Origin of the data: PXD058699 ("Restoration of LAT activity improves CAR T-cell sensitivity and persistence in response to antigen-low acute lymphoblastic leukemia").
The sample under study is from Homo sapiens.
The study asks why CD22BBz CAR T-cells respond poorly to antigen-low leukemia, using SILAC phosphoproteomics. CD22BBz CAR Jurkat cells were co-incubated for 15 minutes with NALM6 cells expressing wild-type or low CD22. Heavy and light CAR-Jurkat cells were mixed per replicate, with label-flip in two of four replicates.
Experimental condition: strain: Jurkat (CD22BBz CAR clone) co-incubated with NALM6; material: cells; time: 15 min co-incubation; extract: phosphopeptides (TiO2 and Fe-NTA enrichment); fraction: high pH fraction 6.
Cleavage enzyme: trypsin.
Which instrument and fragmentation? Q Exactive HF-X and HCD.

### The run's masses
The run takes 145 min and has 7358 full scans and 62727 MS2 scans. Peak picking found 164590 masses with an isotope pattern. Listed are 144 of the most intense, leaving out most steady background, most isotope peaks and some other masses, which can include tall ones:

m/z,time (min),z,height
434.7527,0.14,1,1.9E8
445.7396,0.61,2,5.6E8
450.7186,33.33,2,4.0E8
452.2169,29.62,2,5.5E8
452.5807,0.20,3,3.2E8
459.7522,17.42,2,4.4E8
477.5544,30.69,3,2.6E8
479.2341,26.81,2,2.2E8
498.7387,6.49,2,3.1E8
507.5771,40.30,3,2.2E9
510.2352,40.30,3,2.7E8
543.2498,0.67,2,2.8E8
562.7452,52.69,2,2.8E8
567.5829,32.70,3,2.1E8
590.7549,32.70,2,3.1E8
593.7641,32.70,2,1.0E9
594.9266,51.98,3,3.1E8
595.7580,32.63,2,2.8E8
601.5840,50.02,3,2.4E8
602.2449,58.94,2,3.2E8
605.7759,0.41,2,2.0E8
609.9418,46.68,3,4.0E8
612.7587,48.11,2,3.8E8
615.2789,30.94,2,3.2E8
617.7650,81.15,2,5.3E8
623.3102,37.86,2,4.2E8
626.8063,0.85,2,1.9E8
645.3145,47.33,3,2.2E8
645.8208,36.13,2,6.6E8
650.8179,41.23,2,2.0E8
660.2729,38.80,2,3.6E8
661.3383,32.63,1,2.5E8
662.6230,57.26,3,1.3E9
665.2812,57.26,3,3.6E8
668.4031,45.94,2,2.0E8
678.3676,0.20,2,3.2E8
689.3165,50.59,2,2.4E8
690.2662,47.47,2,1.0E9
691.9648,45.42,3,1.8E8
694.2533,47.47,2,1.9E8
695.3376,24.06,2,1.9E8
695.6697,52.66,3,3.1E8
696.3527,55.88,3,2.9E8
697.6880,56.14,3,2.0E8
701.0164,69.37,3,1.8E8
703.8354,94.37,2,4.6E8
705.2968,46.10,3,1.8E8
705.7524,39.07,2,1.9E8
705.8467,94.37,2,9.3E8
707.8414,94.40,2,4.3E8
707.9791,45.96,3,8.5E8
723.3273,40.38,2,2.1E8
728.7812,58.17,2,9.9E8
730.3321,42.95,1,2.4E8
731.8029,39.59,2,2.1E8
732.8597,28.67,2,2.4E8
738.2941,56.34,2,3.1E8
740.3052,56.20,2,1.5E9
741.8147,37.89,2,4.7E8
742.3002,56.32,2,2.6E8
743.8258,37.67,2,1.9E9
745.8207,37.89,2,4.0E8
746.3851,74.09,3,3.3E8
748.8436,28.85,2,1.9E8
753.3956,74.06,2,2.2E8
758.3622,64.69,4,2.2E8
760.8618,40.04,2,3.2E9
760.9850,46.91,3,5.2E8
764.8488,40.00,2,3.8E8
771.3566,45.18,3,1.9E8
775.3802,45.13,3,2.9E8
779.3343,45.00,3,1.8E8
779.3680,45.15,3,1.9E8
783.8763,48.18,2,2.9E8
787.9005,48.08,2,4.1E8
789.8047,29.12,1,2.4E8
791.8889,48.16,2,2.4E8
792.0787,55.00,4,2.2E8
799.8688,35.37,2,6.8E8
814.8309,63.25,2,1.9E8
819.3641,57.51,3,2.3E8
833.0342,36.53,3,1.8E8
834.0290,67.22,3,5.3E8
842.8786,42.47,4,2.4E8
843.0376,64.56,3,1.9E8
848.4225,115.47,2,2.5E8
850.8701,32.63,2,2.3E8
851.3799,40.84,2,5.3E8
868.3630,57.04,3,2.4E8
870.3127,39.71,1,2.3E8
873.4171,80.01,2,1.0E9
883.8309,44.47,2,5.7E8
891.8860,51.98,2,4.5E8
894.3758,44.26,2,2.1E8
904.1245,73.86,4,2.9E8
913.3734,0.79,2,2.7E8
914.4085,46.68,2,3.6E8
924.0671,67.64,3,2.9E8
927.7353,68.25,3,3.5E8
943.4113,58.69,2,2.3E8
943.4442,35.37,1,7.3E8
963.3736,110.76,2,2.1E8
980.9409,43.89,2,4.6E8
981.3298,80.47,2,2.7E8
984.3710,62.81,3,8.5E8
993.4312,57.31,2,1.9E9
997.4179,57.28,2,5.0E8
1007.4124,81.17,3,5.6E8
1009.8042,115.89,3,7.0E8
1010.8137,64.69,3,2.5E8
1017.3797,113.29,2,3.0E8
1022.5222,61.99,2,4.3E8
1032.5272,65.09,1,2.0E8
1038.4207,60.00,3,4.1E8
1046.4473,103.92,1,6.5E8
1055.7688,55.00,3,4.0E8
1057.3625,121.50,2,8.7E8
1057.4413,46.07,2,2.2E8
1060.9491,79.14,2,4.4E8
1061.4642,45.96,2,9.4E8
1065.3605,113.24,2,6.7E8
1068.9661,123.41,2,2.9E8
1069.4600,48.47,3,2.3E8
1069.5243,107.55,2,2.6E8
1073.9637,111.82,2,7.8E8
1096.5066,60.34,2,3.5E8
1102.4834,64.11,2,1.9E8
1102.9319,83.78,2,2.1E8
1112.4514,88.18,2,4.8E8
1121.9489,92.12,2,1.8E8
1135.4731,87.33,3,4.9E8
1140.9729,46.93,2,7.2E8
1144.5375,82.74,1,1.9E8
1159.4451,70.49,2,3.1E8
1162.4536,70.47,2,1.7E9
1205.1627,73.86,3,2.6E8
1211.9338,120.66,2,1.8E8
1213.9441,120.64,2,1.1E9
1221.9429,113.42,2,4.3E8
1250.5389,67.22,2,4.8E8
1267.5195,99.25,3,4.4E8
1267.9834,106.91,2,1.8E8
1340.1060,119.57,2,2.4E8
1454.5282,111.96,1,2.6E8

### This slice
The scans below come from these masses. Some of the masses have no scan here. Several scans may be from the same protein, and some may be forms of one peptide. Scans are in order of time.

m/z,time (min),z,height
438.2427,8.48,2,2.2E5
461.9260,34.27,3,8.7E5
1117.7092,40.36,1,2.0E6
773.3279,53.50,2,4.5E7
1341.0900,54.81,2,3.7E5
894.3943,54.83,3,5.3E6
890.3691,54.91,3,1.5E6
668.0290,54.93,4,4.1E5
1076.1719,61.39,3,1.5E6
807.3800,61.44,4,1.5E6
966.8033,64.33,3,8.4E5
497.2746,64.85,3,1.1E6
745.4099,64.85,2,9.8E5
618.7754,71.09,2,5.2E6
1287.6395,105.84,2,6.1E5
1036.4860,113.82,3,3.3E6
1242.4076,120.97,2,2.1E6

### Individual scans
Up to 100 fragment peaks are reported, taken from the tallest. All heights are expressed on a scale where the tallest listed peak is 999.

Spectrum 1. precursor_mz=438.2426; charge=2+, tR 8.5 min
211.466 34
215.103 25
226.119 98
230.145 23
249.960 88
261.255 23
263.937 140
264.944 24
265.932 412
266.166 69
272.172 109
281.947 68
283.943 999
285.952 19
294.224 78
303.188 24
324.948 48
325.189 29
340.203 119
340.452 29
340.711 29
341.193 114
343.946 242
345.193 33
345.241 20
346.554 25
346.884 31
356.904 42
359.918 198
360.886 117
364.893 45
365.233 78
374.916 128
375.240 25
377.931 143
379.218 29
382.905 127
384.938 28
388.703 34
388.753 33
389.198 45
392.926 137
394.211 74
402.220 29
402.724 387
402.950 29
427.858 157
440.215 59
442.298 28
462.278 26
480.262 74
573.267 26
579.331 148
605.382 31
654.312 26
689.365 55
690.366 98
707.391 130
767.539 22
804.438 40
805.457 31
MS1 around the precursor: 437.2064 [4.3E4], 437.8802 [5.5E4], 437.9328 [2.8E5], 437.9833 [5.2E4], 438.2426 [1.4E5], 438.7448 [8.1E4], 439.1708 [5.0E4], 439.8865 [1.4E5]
Peak identities:
y(2) +DK[Label:2H(4)]	266.166
y(3) +V	365.233
y(4) +D	480.262
y(5) +V	579.331
y(6) +Q	707.391
y(7) +P	804.438
y(7)++	402.724
y(6)-NH3	690.366
y(6)-H2O++	345.193
y(7)-NH3++	394.211
internal PQV	325.189
internal PQVD	440.215
internal PQVDVD	654.312
What it could be:
1. APQVDVDK[Label:2H(4)] (confidence 99%)
Source protein: Glycine--tRNA ligase (GARS1, P41250)

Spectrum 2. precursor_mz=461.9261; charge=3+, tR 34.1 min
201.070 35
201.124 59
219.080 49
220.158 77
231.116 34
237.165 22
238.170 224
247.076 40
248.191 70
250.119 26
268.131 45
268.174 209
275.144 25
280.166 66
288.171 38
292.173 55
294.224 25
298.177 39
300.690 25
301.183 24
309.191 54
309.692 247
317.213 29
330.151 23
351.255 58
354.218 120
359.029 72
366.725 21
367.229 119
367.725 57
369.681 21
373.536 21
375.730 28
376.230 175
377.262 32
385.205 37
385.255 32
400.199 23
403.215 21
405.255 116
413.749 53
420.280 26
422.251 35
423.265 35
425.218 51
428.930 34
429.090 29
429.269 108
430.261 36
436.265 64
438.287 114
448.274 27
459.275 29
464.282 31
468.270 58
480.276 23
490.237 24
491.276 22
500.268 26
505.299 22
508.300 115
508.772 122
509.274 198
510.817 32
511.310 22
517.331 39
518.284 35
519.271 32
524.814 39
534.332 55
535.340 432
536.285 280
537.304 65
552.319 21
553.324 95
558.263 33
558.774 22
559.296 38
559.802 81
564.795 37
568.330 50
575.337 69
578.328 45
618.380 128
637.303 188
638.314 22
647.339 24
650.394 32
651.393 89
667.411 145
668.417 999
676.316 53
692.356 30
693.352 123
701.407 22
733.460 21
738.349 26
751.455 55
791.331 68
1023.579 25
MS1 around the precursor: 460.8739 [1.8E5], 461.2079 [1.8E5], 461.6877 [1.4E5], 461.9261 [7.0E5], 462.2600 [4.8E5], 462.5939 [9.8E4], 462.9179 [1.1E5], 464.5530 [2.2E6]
Peak identities:
y(2) +SK[Label:2H(4)]	238.170
y(3) +I	351.255
y(4) +S	438.287
y(5) +P	535.340
y(5)++	268.174
b(2) +R[Label:13C(6)]E	292.173
b(3) +L	405.255
b(5) +MK[Label:2H(4)]	668.417
b(6)++ +T[Phospho]	425.218
y(2)-H2O	220.158
y(4)-H2O	420.280
y(5)-H2O	517.331
y(6)-H3PO4	618.380
y(6)-H3PO4++	309.692
b(2)-NH3	275.144
b(4)-H2O	518.284
b(4)-NH3	519.271
b(5)-NH3	651.393
b(6)-H3PO4	751.455
b(6)-H3PO4++	376.230
b(8)-H3PO4++	468.270
b(9)-H3PO4++	524.814
b(9)-H2O++	564.795
b(10)-H3PO4++	568.330
a(3)	377.262
precursor-H3PO4+++	429.269
internal SI	201.124
internal PSI-H2O	280.166
internal PSI	298.177
internal LMK[Label:2H(4)]T[Phospho]	558.263
What it could be:
1. R[Label:13C(6)]ELMK[Label:2H(4)]T[Phospho]PSISK[Label:2H(4)] (confidence 99%)
Source protein: Rho GTPase-activating protein 45 (ARHGAP45, Q92619)

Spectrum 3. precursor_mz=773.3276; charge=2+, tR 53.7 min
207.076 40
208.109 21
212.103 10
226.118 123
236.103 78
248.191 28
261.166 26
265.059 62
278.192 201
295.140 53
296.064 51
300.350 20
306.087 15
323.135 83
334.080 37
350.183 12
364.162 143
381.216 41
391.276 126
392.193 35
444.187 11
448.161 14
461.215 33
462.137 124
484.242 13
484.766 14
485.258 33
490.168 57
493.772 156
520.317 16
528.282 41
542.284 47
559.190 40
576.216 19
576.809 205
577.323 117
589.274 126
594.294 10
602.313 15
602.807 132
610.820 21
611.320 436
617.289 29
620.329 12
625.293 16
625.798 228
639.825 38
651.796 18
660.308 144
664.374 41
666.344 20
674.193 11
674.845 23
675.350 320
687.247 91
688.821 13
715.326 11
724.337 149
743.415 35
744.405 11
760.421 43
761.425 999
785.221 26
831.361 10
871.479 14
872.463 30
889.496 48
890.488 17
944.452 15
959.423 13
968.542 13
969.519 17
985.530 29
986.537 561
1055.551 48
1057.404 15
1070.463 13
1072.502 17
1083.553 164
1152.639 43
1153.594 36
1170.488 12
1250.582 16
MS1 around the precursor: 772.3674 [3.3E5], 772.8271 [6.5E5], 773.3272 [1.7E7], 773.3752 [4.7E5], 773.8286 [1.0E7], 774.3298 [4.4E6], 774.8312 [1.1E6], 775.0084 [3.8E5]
Peak identities:
y(2) +PR[Label:13C(6)]	278.192
y(3) +L	391.276
y(4) +E	520.317
y(6) +SG	664.374
y(7) +P	761.425
y(7)++	381.216
y(9) +PQ	986.537
y(9)++	493.772
y(11) +PS[Phospho]	1250.582
y(11)++	625.798
b(3) +AGS[Phospho]	296.064
b(7)	785.221
y(2)-NH3	261.166
y(7)-H2O	743.415
y(7)-NH3	744.405
y(8)-H2O	871.479
y(8)-NH3	872.463
y(9)-NH3	969.519
y(9)-H2O++	484.766
y(9)-NH3++	485.258
y(10)-H3PO4	1055.551
y(10)-H3PO4++	528.282
y(11)-H3PO4++	576.809
y(11)-NH3++	617.289
y(12)-H3PO4++	660.308
y(13)-H3PO4++	688.821
b(4)-H3PO4	295.140
b(5)-H3PO4	462.137
b(6)-H3PO4	559.190
b(7)-H3PO4	687.247
b(11)-H3PO4	1057.404
b(12)-H3PO4	1170.488
precursor-H3PO4++	724.337
internal PQ	226.118
internal S[Phospho]P	265.059
internal PSGEL	484.242
internal PS[Phospho]PQ	490.168
What it could be:
1. AGS[Phospho]PS[Phospho]PQPSGELPR[Label:13C(6)] (confidence 99%)
Source protein: Rho GTPase-activating protein 45 (ARHGAP45, Q92619)

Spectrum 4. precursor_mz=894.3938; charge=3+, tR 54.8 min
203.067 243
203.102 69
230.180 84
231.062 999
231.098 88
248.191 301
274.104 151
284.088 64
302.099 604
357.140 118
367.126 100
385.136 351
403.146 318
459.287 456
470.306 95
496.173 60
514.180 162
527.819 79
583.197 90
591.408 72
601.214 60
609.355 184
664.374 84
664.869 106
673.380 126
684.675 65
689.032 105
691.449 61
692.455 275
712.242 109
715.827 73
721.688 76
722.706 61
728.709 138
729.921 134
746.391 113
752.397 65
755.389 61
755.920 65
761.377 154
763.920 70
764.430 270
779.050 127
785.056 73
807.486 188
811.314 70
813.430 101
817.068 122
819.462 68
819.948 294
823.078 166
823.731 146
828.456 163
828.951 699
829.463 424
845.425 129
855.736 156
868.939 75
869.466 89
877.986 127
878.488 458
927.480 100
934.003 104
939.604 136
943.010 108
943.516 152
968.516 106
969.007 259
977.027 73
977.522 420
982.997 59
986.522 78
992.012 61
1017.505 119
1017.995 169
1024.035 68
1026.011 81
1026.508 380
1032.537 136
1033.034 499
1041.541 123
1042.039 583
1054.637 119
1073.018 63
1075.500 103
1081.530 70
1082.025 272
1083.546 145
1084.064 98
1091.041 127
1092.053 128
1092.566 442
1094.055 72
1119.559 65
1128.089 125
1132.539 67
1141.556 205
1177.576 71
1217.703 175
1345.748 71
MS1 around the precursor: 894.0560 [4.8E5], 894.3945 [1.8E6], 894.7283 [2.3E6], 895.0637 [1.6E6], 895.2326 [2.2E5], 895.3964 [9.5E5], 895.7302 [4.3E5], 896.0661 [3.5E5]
Peak identities:
y(2) +PK[Label:2H(4)]	248.191
y(4) +PN	459.287
y(5) +K[Label:2H(4)]	591.408
y(6) +T	692.455
y(7) +D	807.486
y(8) +K[Label:2H(4)]	939.604
y(8)++	470.306
y(9) +D	1054.637
y(9)++	527.819
y(10) +Y	1217.703
y(10)++	609.355
y(11) +Q	1345.748
y(11)++	673.380
y(12)++ +L	729.921
y(13)++ +S[Phospho]	813.430
y(15)++ +VE	927.480
y(17)++ +S[Phospho]E	1075.500
b(2) +DD	231.062
b(3) +A	302.099
b(4) +T	403.146
y(2)-H2O	230.180
y(11)-H2O++	664.374
y(11)-NH3++	664.869
y(13)-H3PO4++	764.430
y(14)-H3PO4++	828.951
y(14)-H2O++	868.939
y(15)-H3PO4++	878.488
y(16)-H3PO4++	943.010
y(16)-H2O++	982.997
y(17)-H3PO4++	1026.508
y(18)-H3PO4++	1091.041
y(19)-H3PO4++	1141.556
b(3)-H2O	284.088
b(4)-H2O	385.136
b(5)-H2O	514.180
b(6)-H3PO4	601.214
a(2)	203.067
a(3)	274.104
internal TE-CO	203.102
internal TE	231.098
y(16)-H3PO4++ 13C	943.516
What it could be:
1. DDATES[Phospho]EVES[Phospho]LQYDK[Label:2H(4)]DTK[Label:2H(4)]PNPK[Label:2H(4)] (confidence 99%)
Source protein: Centrosomal protein of 120 kDa (CEP120, Q8N960)

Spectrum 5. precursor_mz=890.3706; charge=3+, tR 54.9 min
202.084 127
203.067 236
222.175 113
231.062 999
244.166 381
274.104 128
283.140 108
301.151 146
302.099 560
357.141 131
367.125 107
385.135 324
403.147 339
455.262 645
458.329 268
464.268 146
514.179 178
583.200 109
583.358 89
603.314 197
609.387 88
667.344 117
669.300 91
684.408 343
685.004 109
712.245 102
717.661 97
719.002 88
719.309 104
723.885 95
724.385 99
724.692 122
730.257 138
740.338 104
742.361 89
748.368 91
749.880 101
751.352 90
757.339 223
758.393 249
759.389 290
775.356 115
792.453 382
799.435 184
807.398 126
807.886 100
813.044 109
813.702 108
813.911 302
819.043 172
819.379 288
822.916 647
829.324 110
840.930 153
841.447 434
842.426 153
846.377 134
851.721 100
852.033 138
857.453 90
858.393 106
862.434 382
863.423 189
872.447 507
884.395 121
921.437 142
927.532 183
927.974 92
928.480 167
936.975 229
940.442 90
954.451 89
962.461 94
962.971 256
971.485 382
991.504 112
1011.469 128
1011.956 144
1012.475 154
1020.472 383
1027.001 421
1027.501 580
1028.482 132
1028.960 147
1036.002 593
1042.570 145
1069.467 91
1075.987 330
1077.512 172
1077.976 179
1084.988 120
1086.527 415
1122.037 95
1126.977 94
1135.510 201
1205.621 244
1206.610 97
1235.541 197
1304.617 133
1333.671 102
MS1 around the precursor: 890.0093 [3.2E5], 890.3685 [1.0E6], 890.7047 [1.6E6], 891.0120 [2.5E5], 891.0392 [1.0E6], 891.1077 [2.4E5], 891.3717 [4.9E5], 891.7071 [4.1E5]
Compared with scan 4, the neutral mass is about 12.07 Da lighter. Recurring here: that scan's b(2), b(3) and b(4). Shifted by that mass, divided by the ion's charge: scan 4's y(8) to 927.532, y(8)++ to 464.268, y(9) to 1042.570, y(10) to 1205.621, y(10)++ to 603.314.
Peak identities:
y(2) +PK	244.166
y(4) +PN	455.262
y(5) +K	583.358
y(6) +T	684.408
y(7) +D	799.435
y(8) +K	927.532
y(8)++	464.268
y(9) +D	1042.570
y(10) +Y	1205.621
y(10)++	603.314
y(11) +Q	1333.671
y(11)++	667.344
y(12)++ +L	723.885
y(15)++ +VES[Phospho]	921.437
y(17)++ +S[Phospho]E	1069.467
y(21)+++	852.033
b(2) +DD	231.062
b(3) +A	302.099
b(4) +T	403.147
y(13)-H3PO4++	758.393
y(14)-H3PO4++	822.916
y(15)-H3PO4++	872.447
y(16)-H3PO4++	936.975
y(17)-H3PO4++	1020.472
y(18)-H3PO4++	1084.988
y(19)-H3PO4++	1135.510
b(4)-H2O	385.135
b(5)-H2O	514.179
b(7)-H3PO4	730.257
b(8)-H3PO4	829.324
a(2)	203.067
a(3)	274.104
y(12)++ 13C	724.385
What it could be:
1. DDATES[Phospho]EVES[Phospho]LQYDKDTKPNPK (confidence 99%)
Source protein: Centrosomal protein of 120 kDa (CEP120, Q8N960)

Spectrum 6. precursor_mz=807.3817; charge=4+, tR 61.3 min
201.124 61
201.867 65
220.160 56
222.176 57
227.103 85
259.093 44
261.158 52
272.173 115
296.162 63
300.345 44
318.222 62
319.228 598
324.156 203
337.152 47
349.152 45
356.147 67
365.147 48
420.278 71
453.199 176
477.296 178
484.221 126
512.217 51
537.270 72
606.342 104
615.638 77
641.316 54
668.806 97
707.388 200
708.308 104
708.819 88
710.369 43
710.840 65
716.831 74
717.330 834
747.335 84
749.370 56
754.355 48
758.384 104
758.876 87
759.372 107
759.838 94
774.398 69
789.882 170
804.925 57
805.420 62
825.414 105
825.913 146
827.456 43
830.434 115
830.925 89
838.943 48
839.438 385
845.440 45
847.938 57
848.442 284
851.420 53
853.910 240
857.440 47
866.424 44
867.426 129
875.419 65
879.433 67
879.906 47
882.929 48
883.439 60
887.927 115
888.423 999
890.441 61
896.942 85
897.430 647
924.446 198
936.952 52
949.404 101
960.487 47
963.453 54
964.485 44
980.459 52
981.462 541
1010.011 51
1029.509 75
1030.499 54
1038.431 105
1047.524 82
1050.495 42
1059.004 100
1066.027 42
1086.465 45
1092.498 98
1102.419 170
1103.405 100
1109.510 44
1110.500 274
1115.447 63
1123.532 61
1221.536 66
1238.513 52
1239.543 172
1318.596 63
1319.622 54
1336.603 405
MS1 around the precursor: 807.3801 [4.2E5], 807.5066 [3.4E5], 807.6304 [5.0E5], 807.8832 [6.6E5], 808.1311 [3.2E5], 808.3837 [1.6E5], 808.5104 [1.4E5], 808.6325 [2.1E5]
Peak identities:
y(2) +AK[Label:2H(4)]	222.176
y(3) +P	319.228
y(4) +T	420.278
y(5) +G	477.296
y(6) +E	606.342
y(7) +T	707.388
y(8) +C[Carbamidomethyl]	867.426
y(9) +G	924.446
y(10) +G	981.462
y(11) +E	1110.500
y(12) +E	1239.543
y(13) +P	1336.603
y(13)++	668.806
y(14)++ +P	717.330
y(28)++++	710.840
b(2) +K[Label:2H(4)]S	220.160
b(6)	747.335
b(8) +SD	949.404
b(11)++ +VAR[Label:13C(6)]	641.316
b(13)++ +PE	754.355
b(14)++ +A	789.882
b(15)++ +A	825.414
b(16)++ +G	853.910
b(17)++ +S	897.430
b(20)++ +PPE	1059.004
b(21)++ +E	1123.532
y(10)-H2O	963.453
y(11)-H2O	1092.498
y(12)-H2O	1221.536
y(13)-H2O	1318.596
y(14)-NH3++	708.819
b(8)-H3PO4	851.420
b(16)-H3PO4++	804.925
b(17)-H3PO4++	848.442
b(17)-H2O++	888.423
b(18)-H2O++	936.952
b(20)-H3PO4++	1010.011
b(20)-NH3++	1050.495
internal PE	227.103
internal EE	259.093
internal PPE	324.156
internal PEE	356.147
internal PPEE	453.199
b(16)-H3PO4++ 13C	805.420
b(15)++ 13C	825.913
What it could be:
1. K[Label:2H(4)]SS[Phospho]FNVSDVAR[Label:13C(6)]PEAAGSPPEEGGC[Carbamidomethyl]TEGTPAK[Label:2H(4)] (confidence 70%)
2. K[Label:2H(4)]S[Phospho]SFNVSDVAR[Label:13C(6)]PEAAGSPPEEGGC[Carbamidomethyl]TEGTPAK[Label:2H(4)] (confidence 15%)
3. K[Label:2H(4)]SSFNVS[Phospho]DVAR[Label:13C(6)]PEAAGSPPEEGGC[Carbamidomethyl]TEGTPAK[Label:2H(4)] (confidence 10%)
Localization is not certain.
Source protein: Rho GTPase-activating protein 45 (ARHGAP45, Q92619)

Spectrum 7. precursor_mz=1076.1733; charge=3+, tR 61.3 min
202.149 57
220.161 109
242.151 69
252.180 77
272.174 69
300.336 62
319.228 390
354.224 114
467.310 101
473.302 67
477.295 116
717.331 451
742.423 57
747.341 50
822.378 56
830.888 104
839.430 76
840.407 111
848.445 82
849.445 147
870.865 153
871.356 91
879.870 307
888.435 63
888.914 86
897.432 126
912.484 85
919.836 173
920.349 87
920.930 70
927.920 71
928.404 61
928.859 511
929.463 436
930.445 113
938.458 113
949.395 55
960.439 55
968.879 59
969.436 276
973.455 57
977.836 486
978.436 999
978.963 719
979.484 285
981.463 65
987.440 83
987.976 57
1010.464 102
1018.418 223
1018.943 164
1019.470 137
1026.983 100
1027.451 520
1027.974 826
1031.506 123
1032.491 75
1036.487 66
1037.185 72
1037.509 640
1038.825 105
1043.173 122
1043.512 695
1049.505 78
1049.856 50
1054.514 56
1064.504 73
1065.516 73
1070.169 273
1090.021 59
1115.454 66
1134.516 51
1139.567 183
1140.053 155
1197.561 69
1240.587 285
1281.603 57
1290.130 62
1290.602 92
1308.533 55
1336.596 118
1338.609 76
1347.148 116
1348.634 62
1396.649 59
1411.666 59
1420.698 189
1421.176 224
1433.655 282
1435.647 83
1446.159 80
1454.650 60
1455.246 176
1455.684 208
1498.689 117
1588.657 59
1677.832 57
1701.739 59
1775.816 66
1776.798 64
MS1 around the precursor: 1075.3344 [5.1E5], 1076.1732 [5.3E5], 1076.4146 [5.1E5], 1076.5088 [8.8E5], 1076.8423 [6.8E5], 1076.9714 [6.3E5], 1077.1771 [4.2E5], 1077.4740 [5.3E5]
Peak identities:
y(3) +PAK[Label:2H(4)]	319.228
y(5) +GT	477.295
y(10)	981.463
y(13) +PEE	1336.596
y(14) +P	1433.655
y(14)++	717.331
y(20)++	973.455
y(21)++ +R[Label:13C(6)]	1054.514
y(22)++ +A	1090.021
y(23)++ +V	1139.567
y(25)++ +SD	1240.587
y(26)++ +V	1290.130
y(27)++ +N	1347.148
y(28)++ +F	1420.698
b(2) +K[Label:2H(4)]S	220.161
b(6)	747.341
b(8) +SD	949.395
b(11) +VAR[Label:13C(6)]	1281.603
b(17)++	897.432
b(28)++	1454.650
y(18)-H2O	1701.739
y(27)-NH3++	1338.609
y(28)-H2O++	1411.666
y(30)-H3PO4++	1498.689
b(2)-H2O	202.149
b(17)-H2O	1775.816
b(17)-NH3	1776.798
b(17)-H3PO4++	848.445
b(17)-H2O++	888.435
b(17)-NH3++	888.914
precursor-H3PO4+++	1043.512
precursor-H2O+++	1070.169
What it could be:
1. K[Label:2H(4)]SS[Phospho]FNVSDVAR[Label:13C(6)]PEAAGSPPEEGGC[Carbamidomethyl]TEGTPAK[Label:2H(4)] (confidence 75%)
2. K[Label:2H(4)]S[Phospho]SFNVSDVAR[Label:13C(6)]PEAAGSPPEEGGC[Carbamidomethyl]TEGTPAK[Label:2H(4)] (confidence 25%)
Localization is not certain.
Source protein: Rho GTPase-activating protein 45 (ARHGAP45, Q92619)

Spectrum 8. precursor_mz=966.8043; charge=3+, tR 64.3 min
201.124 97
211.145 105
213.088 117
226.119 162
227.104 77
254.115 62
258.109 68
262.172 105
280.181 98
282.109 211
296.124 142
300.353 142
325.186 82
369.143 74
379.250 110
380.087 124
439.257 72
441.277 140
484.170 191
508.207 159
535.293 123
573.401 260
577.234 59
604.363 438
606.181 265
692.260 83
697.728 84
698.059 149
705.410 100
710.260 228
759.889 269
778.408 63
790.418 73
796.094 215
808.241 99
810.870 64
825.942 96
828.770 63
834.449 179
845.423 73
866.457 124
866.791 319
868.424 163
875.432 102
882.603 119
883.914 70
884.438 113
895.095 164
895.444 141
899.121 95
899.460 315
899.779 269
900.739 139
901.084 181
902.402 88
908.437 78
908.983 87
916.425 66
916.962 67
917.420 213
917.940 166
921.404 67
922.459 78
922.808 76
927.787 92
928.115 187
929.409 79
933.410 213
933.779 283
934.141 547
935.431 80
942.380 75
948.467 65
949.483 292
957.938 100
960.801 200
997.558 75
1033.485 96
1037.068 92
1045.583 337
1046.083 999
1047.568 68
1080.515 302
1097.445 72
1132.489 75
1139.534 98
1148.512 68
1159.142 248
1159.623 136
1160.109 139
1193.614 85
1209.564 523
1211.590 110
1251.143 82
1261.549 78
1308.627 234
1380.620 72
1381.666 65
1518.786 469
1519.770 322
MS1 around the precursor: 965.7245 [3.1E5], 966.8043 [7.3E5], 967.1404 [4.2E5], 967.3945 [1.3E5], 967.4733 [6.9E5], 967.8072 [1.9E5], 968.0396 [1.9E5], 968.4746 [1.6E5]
Peak identities:
y(2) +EK[Label:2H(4)]	280.181
y(3) +V	379.250
y(5) +PQ	604.363
y(6) +T	705.410
y(7) +E	834.449
y(8) +D	949.483
y(9) +M	1080.515
y(10) +E	1209.564
y(11) +V	1308.627
y(13) +PL	1518.786
y(13)++	759.889
y(14)++ +K[Label:2H(4)]	825.942
y(17)++ +PNK[Label:2H(4)]	997.558
y(18)++ +P	1046.083
y(20)++ +PE	1159.142
b(7)	808.241
b(12)	1380.620
b(15)++ +PLV	845.423
y(2)-H2O	262.172
y(18)-H2O++	1037.068
y(22)-H3PO4++	1251.143
b(3)-H2O	282.109
b(5)-H3PO4	484.170
b(7)-H3PO4	710.260
b(22)-H3PO4++	1211.590
precursor-H3PO4+++	934.141
precursor-H2O+++	960.801
internal PL	211.145
internal PD	213.088
internal PQ	226.119
internal PE	227.104
internal PQV	325.186
internal PDS[Phospho]	380.087
internal PLVE	439.257
internal PPNK[Label:2H(4)]	441.277
internal PPNK[Label:2H(4)]K[Label:2H(4)]	573.401
internal PDS[Phospho]PE	606.181
What it could be:
1. DSPDS[Phospho]PEPPNK[Label:2H(4)]K[Label:2H(4)]PLVEMDETPQVEK[Label:2H(4)] (confidence 60%)
2. DS[Phospho]PDSPEPPNK[Label:2H(4)]K[Label:2H(4)]PLVEMDETPQVEK[Label:2H(4)] (confidence 35%)
Localization is not certain.
Source protein: Integrator complex subunit 13 (INTS13, Q9NVM9)

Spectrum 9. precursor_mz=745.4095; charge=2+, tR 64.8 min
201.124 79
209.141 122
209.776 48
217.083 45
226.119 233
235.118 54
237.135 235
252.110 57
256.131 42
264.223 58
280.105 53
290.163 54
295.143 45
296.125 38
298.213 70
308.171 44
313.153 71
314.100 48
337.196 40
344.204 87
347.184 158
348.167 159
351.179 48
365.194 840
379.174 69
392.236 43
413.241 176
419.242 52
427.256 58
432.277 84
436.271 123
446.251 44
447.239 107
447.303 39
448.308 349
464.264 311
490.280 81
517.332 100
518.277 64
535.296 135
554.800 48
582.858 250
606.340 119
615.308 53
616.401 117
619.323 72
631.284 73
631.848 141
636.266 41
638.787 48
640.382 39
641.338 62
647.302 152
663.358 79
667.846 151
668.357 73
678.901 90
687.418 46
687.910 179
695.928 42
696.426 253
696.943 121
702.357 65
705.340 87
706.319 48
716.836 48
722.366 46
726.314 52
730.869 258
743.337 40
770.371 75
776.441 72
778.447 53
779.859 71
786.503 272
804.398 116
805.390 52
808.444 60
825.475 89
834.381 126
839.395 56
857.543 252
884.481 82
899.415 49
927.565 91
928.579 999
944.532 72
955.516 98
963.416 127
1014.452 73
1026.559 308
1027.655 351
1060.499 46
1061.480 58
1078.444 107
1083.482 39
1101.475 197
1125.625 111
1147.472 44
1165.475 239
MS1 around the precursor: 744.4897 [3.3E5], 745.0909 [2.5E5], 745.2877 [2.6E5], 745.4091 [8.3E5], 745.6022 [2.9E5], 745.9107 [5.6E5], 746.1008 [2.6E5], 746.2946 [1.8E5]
Peak identities:
y(2) +LK[Label:2H(4)]	264.223
y(4) +PS	448.308
y(5) +S[Phospho]	615.308
y(8) +GLV	884.481
y(9) +A	955.516
y(10) +A	1026.559
y(11) +V	1125.625
y(12)++ +H	631.848
b(3) +LNH	365.194
b(4) +V	464.264
b(5) +A	535.296
b(6) +A	606.340
b(7) +G	663.358
b(8) +L	776.441
y(5)-H3PO4	517.332
y(6)-H3PO4	616.401
y(8)-H3PO4	786.503
y(9)-H3PO4	857.543
y(10)-H3PO4	928.579
y(11)-H3PO4	1027.655
y(11)-NH3++	554.800
y(12)-H3PO4++	582.858
b(3)-H2O	347.184
b(3)-NH3	348.167
b(4)-H2O	446.251
b(4)-NH3	447.239
b(5)-NH3	518.277
b(10)-H3PO4	944.532
a(3)	337.196
a(4)	436.271
precursor-H3PO4++	696.426
internal SL	201.124
internal HV-CO	209.141
internal HV	237.135
internal NH	252.110
internal HVA	308.171
internal NHV	351.179
What it could be:
1. LNHVAAGLVS[Phospho]PSLK[Label:2H(4)] (confidence 98%)
Source protein: Serine/arginine-rich splicing factor 11 (SRSF11, Q05519)

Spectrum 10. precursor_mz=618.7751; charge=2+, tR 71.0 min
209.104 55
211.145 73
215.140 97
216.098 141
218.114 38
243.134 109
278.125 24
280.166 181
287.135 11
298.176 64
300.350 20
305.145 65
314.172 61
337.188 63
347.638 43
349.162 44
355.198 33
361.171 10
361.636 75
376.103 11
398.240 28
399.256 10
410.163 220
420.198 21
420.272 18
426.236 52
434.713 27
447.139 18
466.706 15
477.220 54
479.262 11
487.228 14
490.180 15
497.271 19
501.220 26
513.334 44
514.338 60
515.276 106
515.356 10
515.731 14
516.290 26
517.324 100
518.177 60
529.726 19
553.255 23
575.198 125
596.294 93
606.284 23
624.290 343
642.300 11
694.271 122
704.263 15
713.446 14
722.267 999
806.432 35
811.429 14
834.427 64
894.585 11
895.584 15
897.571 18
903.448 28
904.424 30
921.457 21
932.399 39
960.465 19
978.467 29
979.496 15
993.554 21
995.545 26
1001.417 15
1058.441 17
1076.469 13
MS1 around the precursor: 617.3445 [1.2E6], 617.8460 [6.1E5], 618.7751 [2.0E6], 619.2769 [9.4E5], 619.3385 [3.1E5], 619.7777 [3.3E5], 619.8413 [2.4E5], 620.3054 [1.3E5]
Peak identities:
y(3) +GAA	218.114
y(4) +S	305.145
y(6) +PL	515.276
b(2) +HA	209.104
b(3) +S[Phospho]	376.103
b(4) +A	447.139
b(5) +A	518.177
b(6) +G	575.198
b(7) +F	722.267
b(7)++	361.636
b(8)++ +P	410.163
b(9) +L	932.399
b(9)++	466.706
b(11) +SG	1076.469
y(4)-H2O	287.135
y(6)-H2O	497.271
b(3)-H3PO4	278.125
b(4)-H3PO4	349.162
b(5)-H3PO4	420.198
b(6)-H3PO4	477.220
b(7)-H3PO4	624.290
b(7)-H2O	704.263
b(8)-H3PO4++	361.171
b(9)-H3PO4	834.427
b(10)-H3PO4	921.457
b(10)-H2O	1001.417
b(10)-H2O++	501.220
b(11)-H2O	1058.441
b(11)-H2O++	529.726
a(5)	490.180
a(7)	694.271
internal PL	211.145
internal SGA	216.098
internal PLS-H2O	280.166
internal PLS	298.176
internal PLSG	355.198
internal PLSGA	426.236
What it could be:
1. HAS[Phospho]AAGFPLSGAA (confidence 99%)
Source protein: Rho GTPase-activating protein 45 (ARHGAP45, Q92619)

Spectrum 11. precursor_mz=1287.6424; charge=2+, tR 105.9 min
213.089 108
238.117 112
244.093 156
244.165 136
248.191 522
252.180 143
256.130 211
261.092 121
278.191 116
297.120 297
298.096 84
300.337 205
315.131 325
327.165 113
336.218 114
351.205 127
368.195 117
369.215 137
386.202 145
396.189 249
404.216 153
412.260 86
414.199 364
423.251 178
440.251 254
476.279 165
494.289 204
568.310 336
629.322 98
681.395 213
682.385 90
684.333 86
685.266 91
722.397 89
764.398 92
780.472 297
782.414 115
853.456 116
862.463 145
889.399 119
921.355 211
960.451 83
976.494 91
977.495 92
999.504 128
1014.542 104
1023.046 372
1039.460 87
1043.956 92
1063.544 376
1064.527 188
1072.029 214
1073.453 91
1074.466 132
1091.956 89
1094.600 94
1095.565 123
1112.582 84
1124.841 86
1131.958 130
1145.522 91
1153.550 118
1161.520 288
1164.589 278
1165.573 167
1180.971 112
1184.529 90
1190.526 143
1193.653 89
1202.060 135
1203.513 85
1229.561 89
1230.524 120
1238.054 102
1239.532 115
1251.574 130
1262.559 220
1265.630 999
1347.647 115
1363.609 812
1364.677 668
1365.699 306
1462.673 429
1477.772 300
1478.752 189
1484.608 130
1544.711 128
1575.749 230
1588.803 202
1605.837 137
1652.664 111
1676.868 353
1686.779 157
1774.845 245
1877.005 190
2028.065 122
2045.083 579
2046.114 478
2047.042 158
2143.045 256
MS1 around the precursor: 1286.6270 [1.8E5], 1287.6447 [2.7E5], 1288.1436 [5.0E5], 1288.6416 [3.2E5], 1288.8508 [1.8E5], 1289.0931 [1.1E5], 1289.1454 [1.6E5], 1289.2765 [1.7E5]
Peak identities:
y(3) +GQK[Label:2H(4)]	336.218
y(4) +S	423.251
y(5) +A	494.289
y(7) +EV	722.397
y(8) +S[Phospho]	889.399
y(9) +A	960.451
y(10) +N	1074.466
y(11) +S	1161.520
y(12) +T	1262.559
y(13) +T	1363.609
y(14) +V	1462.673
y(15) +L	1575.749
y(17) +AQ	1774.845
y(21)	2143.045
y(21)++	1072.029
b(11)	999.504
b(12) +L	1112.582
y(5)-H2O	476.279
y(9)-H3PO4	862.463
y(10)-H3PO4	976.494
y(11)-H3PO4	1063.544
y(12)-H3PO4	1164.589
y(13)-H3PO4	1265.630
y(14)-H3PO4	1364.677
y(15)-H3PO4	1477.772
y(16)-H3PO4	1605.837
y(16)-NH3	1686.779
y(17)-H3PO4	1676.868
y(19)-H3PO4	1877.005
y(21)-H3PO4	2045.083
y(21)-H3PO4++	1023.046
b(4)-H2O	315.131
b(5)-H2O	414.199
b(9)-H2O	782.414
b(10)-H2O	853.456
b(12)-H2O	1094.600
b(12)-NH3	1095.565
b(13)-H2O	1193.653
internal PAS-H2O	238.117
internal PAS	256.130
internal PASL	369.215
internal PASLA	440.251
internal PASLAQ	568.310
y(10)-H3PO4 13C	977.495
What it could be:
1. ASSSVPASLAQLVTTSNAS[Phospho]EVASGQK[Label:2H(4)] (confidence 99%)
Source protein: Centrosomal protein of 120 kDa (CEP120, Q8N960)

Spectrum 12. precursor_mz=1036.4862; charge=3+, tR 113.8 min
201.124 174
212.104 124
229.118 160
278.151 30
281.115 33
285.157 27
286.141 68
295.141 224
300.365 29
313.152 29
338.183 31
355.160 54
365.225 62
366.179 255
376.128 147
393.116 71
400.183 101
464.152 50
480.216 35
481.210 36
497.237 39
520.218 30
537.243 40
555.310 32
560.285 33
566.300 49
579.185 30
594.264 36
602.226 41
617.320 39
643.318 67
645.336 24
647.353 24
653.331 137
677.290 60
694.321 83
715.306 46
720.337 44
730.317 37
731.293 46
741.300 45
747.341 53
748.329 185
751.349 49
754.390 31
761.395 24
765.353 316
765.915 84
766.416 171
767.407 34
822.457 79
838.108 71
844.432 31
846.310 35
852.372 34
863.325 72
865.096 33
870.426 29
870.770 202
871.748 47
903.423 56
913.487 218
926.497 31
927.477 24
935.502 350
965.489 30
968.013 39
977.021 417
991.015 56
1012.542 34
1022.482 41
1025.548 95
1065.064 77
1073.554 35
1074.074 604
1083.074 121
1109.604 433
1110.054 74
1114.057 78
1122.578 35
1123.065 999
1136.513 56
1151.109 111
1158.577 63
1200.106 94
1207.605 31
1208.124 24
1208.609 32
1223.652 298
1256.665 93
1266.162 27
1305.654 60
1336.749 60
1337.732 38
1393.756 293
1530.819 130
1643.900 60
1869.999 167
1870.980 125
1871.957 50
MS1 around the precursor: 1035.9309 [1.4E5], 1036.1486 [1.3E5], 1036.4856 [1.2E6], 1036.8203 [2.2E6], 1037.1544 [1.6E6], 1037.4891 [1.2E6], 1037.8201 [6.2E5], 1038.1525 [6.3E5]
Peak identities:
y(3) +PSR[Label:13C(6)]	365.225
y(5) +SN	566.300
y(6) +S	653.331
y(7) +L	766.416
y(8) +F	913.487
y(9) +V	1012.542
y(10) +P	1109.604
y(10)++	555.310
y(11) +N	1223.652
y(12) +I	1336.749
y(13) +G	1393.756
y(14) +H	1530.819
y(14)++	765.915
y(15) +L	1643.900
y(15)++	822.457
y(17) +PE	1869.999
y(17)++	935.502
y(20)++ +PPT[Phospho]	1123.065
y(21)++ +A	1158.577
b(2) +DL	229.118
b(3) +G	286.141
b(4) +N	400.183
b(5) +P	497.237
b(8) +NT[Phospho]A	863.325
y(17)-H2O++	926.497
y(18)-H3PO4++	977.021
y(19)-H3PO4++	1025.548
y(20)-H3PO4++	1074.074
y(20)-H2O++	1114.057
y(22)-H3PO4++	1200.106
y(24)-H3PO4++	1305.654
b(5)-NH3	480.216
b(7)-H3PO4	694.321
b(8)-H3PO4	765.353
b(8)-NH3	846.310
a(2)	201.124
internal NP	212.104
internal LGN	285.157
internal PPT[Phospho]	376.128
internal PNT[Phospho]	393.116
internal PNT[Phospho]A	464.152
internal PPT[Phospho]PE	602.226
internal PELHGI	647.353
internal PPT[Phospho]PEL	715.306
What it could be:
1. DLGNPNT[Phospho]APPT[Phospho]PELHGINPVFLSSNPSR[Label:13C(6)] (confidence 99%)
Source protein: Polyhomeotic-like protein 1 (PHC1, P78364)

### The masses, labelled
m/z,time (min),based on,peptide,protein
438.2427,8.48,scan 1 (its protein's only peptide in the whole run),APQVDVDK[Label:2H(4)],GARS1 (rests on one peptide)
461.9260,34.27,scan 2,R[Label:13C(6)]ELMK[Label:2H(4)]T[Phospho]PSISK[Label:2H(4)],ARHGAP45
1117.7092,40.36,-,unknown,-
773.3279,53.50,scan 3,AGS[Phospho]PS[Phospho]PQPSGELPR[Label:13C(6)],ARHGAP45
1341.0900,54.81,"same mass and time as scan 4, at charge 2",DDATES[Phospho]EVES[Phospho]LQYDK[Label:2H(4)]DTK[Label:2H(4)]PNPK[Label:2H(4)],CEP120
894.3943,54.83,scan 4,DDATES[Phospho]EVES[Phospho]LQYDK[Label:2H(4)]DTK[Label:2H(4)]PNPK[Label:2H(4)],CEP120
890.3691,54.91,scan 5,DDATES[Phospho]EVES[Phospho]LQYDKDTKPNPK,CEP120
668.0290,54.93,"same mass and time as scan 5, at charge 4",DDATES[Phospho]EVES[Phospho]LQYDKDTKPNPK,CEP120
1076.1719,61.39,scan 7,K[Label:2H(4)]SS[Phospho]FNVSDVAR[Label:13C(6)]PEAAGSPPEEGGC[Carbamidomethyl]TEGTPAK[Label:2H(4)] (site uncertain),ARHGAP45
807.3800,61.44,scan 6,K[Label:2H(4)]SS[Phospho]FNVSDVAR[Label:13C(6)]PEAAGSPPEEGGC[Carbamidomethyl]TEGTPAK[Label:2H(4)] (site uncertain),ARHGAP45
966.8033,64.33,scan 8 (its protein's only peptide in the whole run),DSPDS[Phospho]PEPPNK[Label:2H(4)]K[Label:2H(4)]PLVEMDETPQVEK[Label:2H(4)] (site uncertain),INTS13 (rests on one peptide)
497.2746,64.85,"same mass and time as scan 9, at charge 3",LNHVAAGLVS[Phospho]PSLK[Label:2H(4)],SRSF11
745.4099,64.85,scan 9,LNHVAAGLVS[Phospho]PSLK[Label:2H(4)],SRSF11
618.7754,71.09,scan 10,HAS[Phospho]AAGFPLSGAA,ARHGAP45
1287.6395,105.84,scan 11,ASSSVPASLAQLVTTSNAS[Phospho]EVASGQK[Label:2H(4)],CEP120
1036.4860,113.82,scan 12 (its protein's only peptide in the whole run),DLGNPNT[Phospho]APPT[Phospho]PELHGINPVFLSSNPSR[Label:13C(6)],PHC1 (rests on one peptide)
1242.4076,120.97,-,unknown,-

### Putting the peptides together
- Scans 2, 3, 6, 7 and 10: 4 peptides of Rho GTPase-activating protein 45 (ARHGAP45, Q92619). These scans cover residues 7-17, 21-34, 71-83 and 576-606 of its 1136 residues.
- Scans 4, 5 and 11: 2 peptides of Centrosomal protein of 120 kDa (CEP120, Q8N960). These scans cover residues 397-444 of its 986 residues.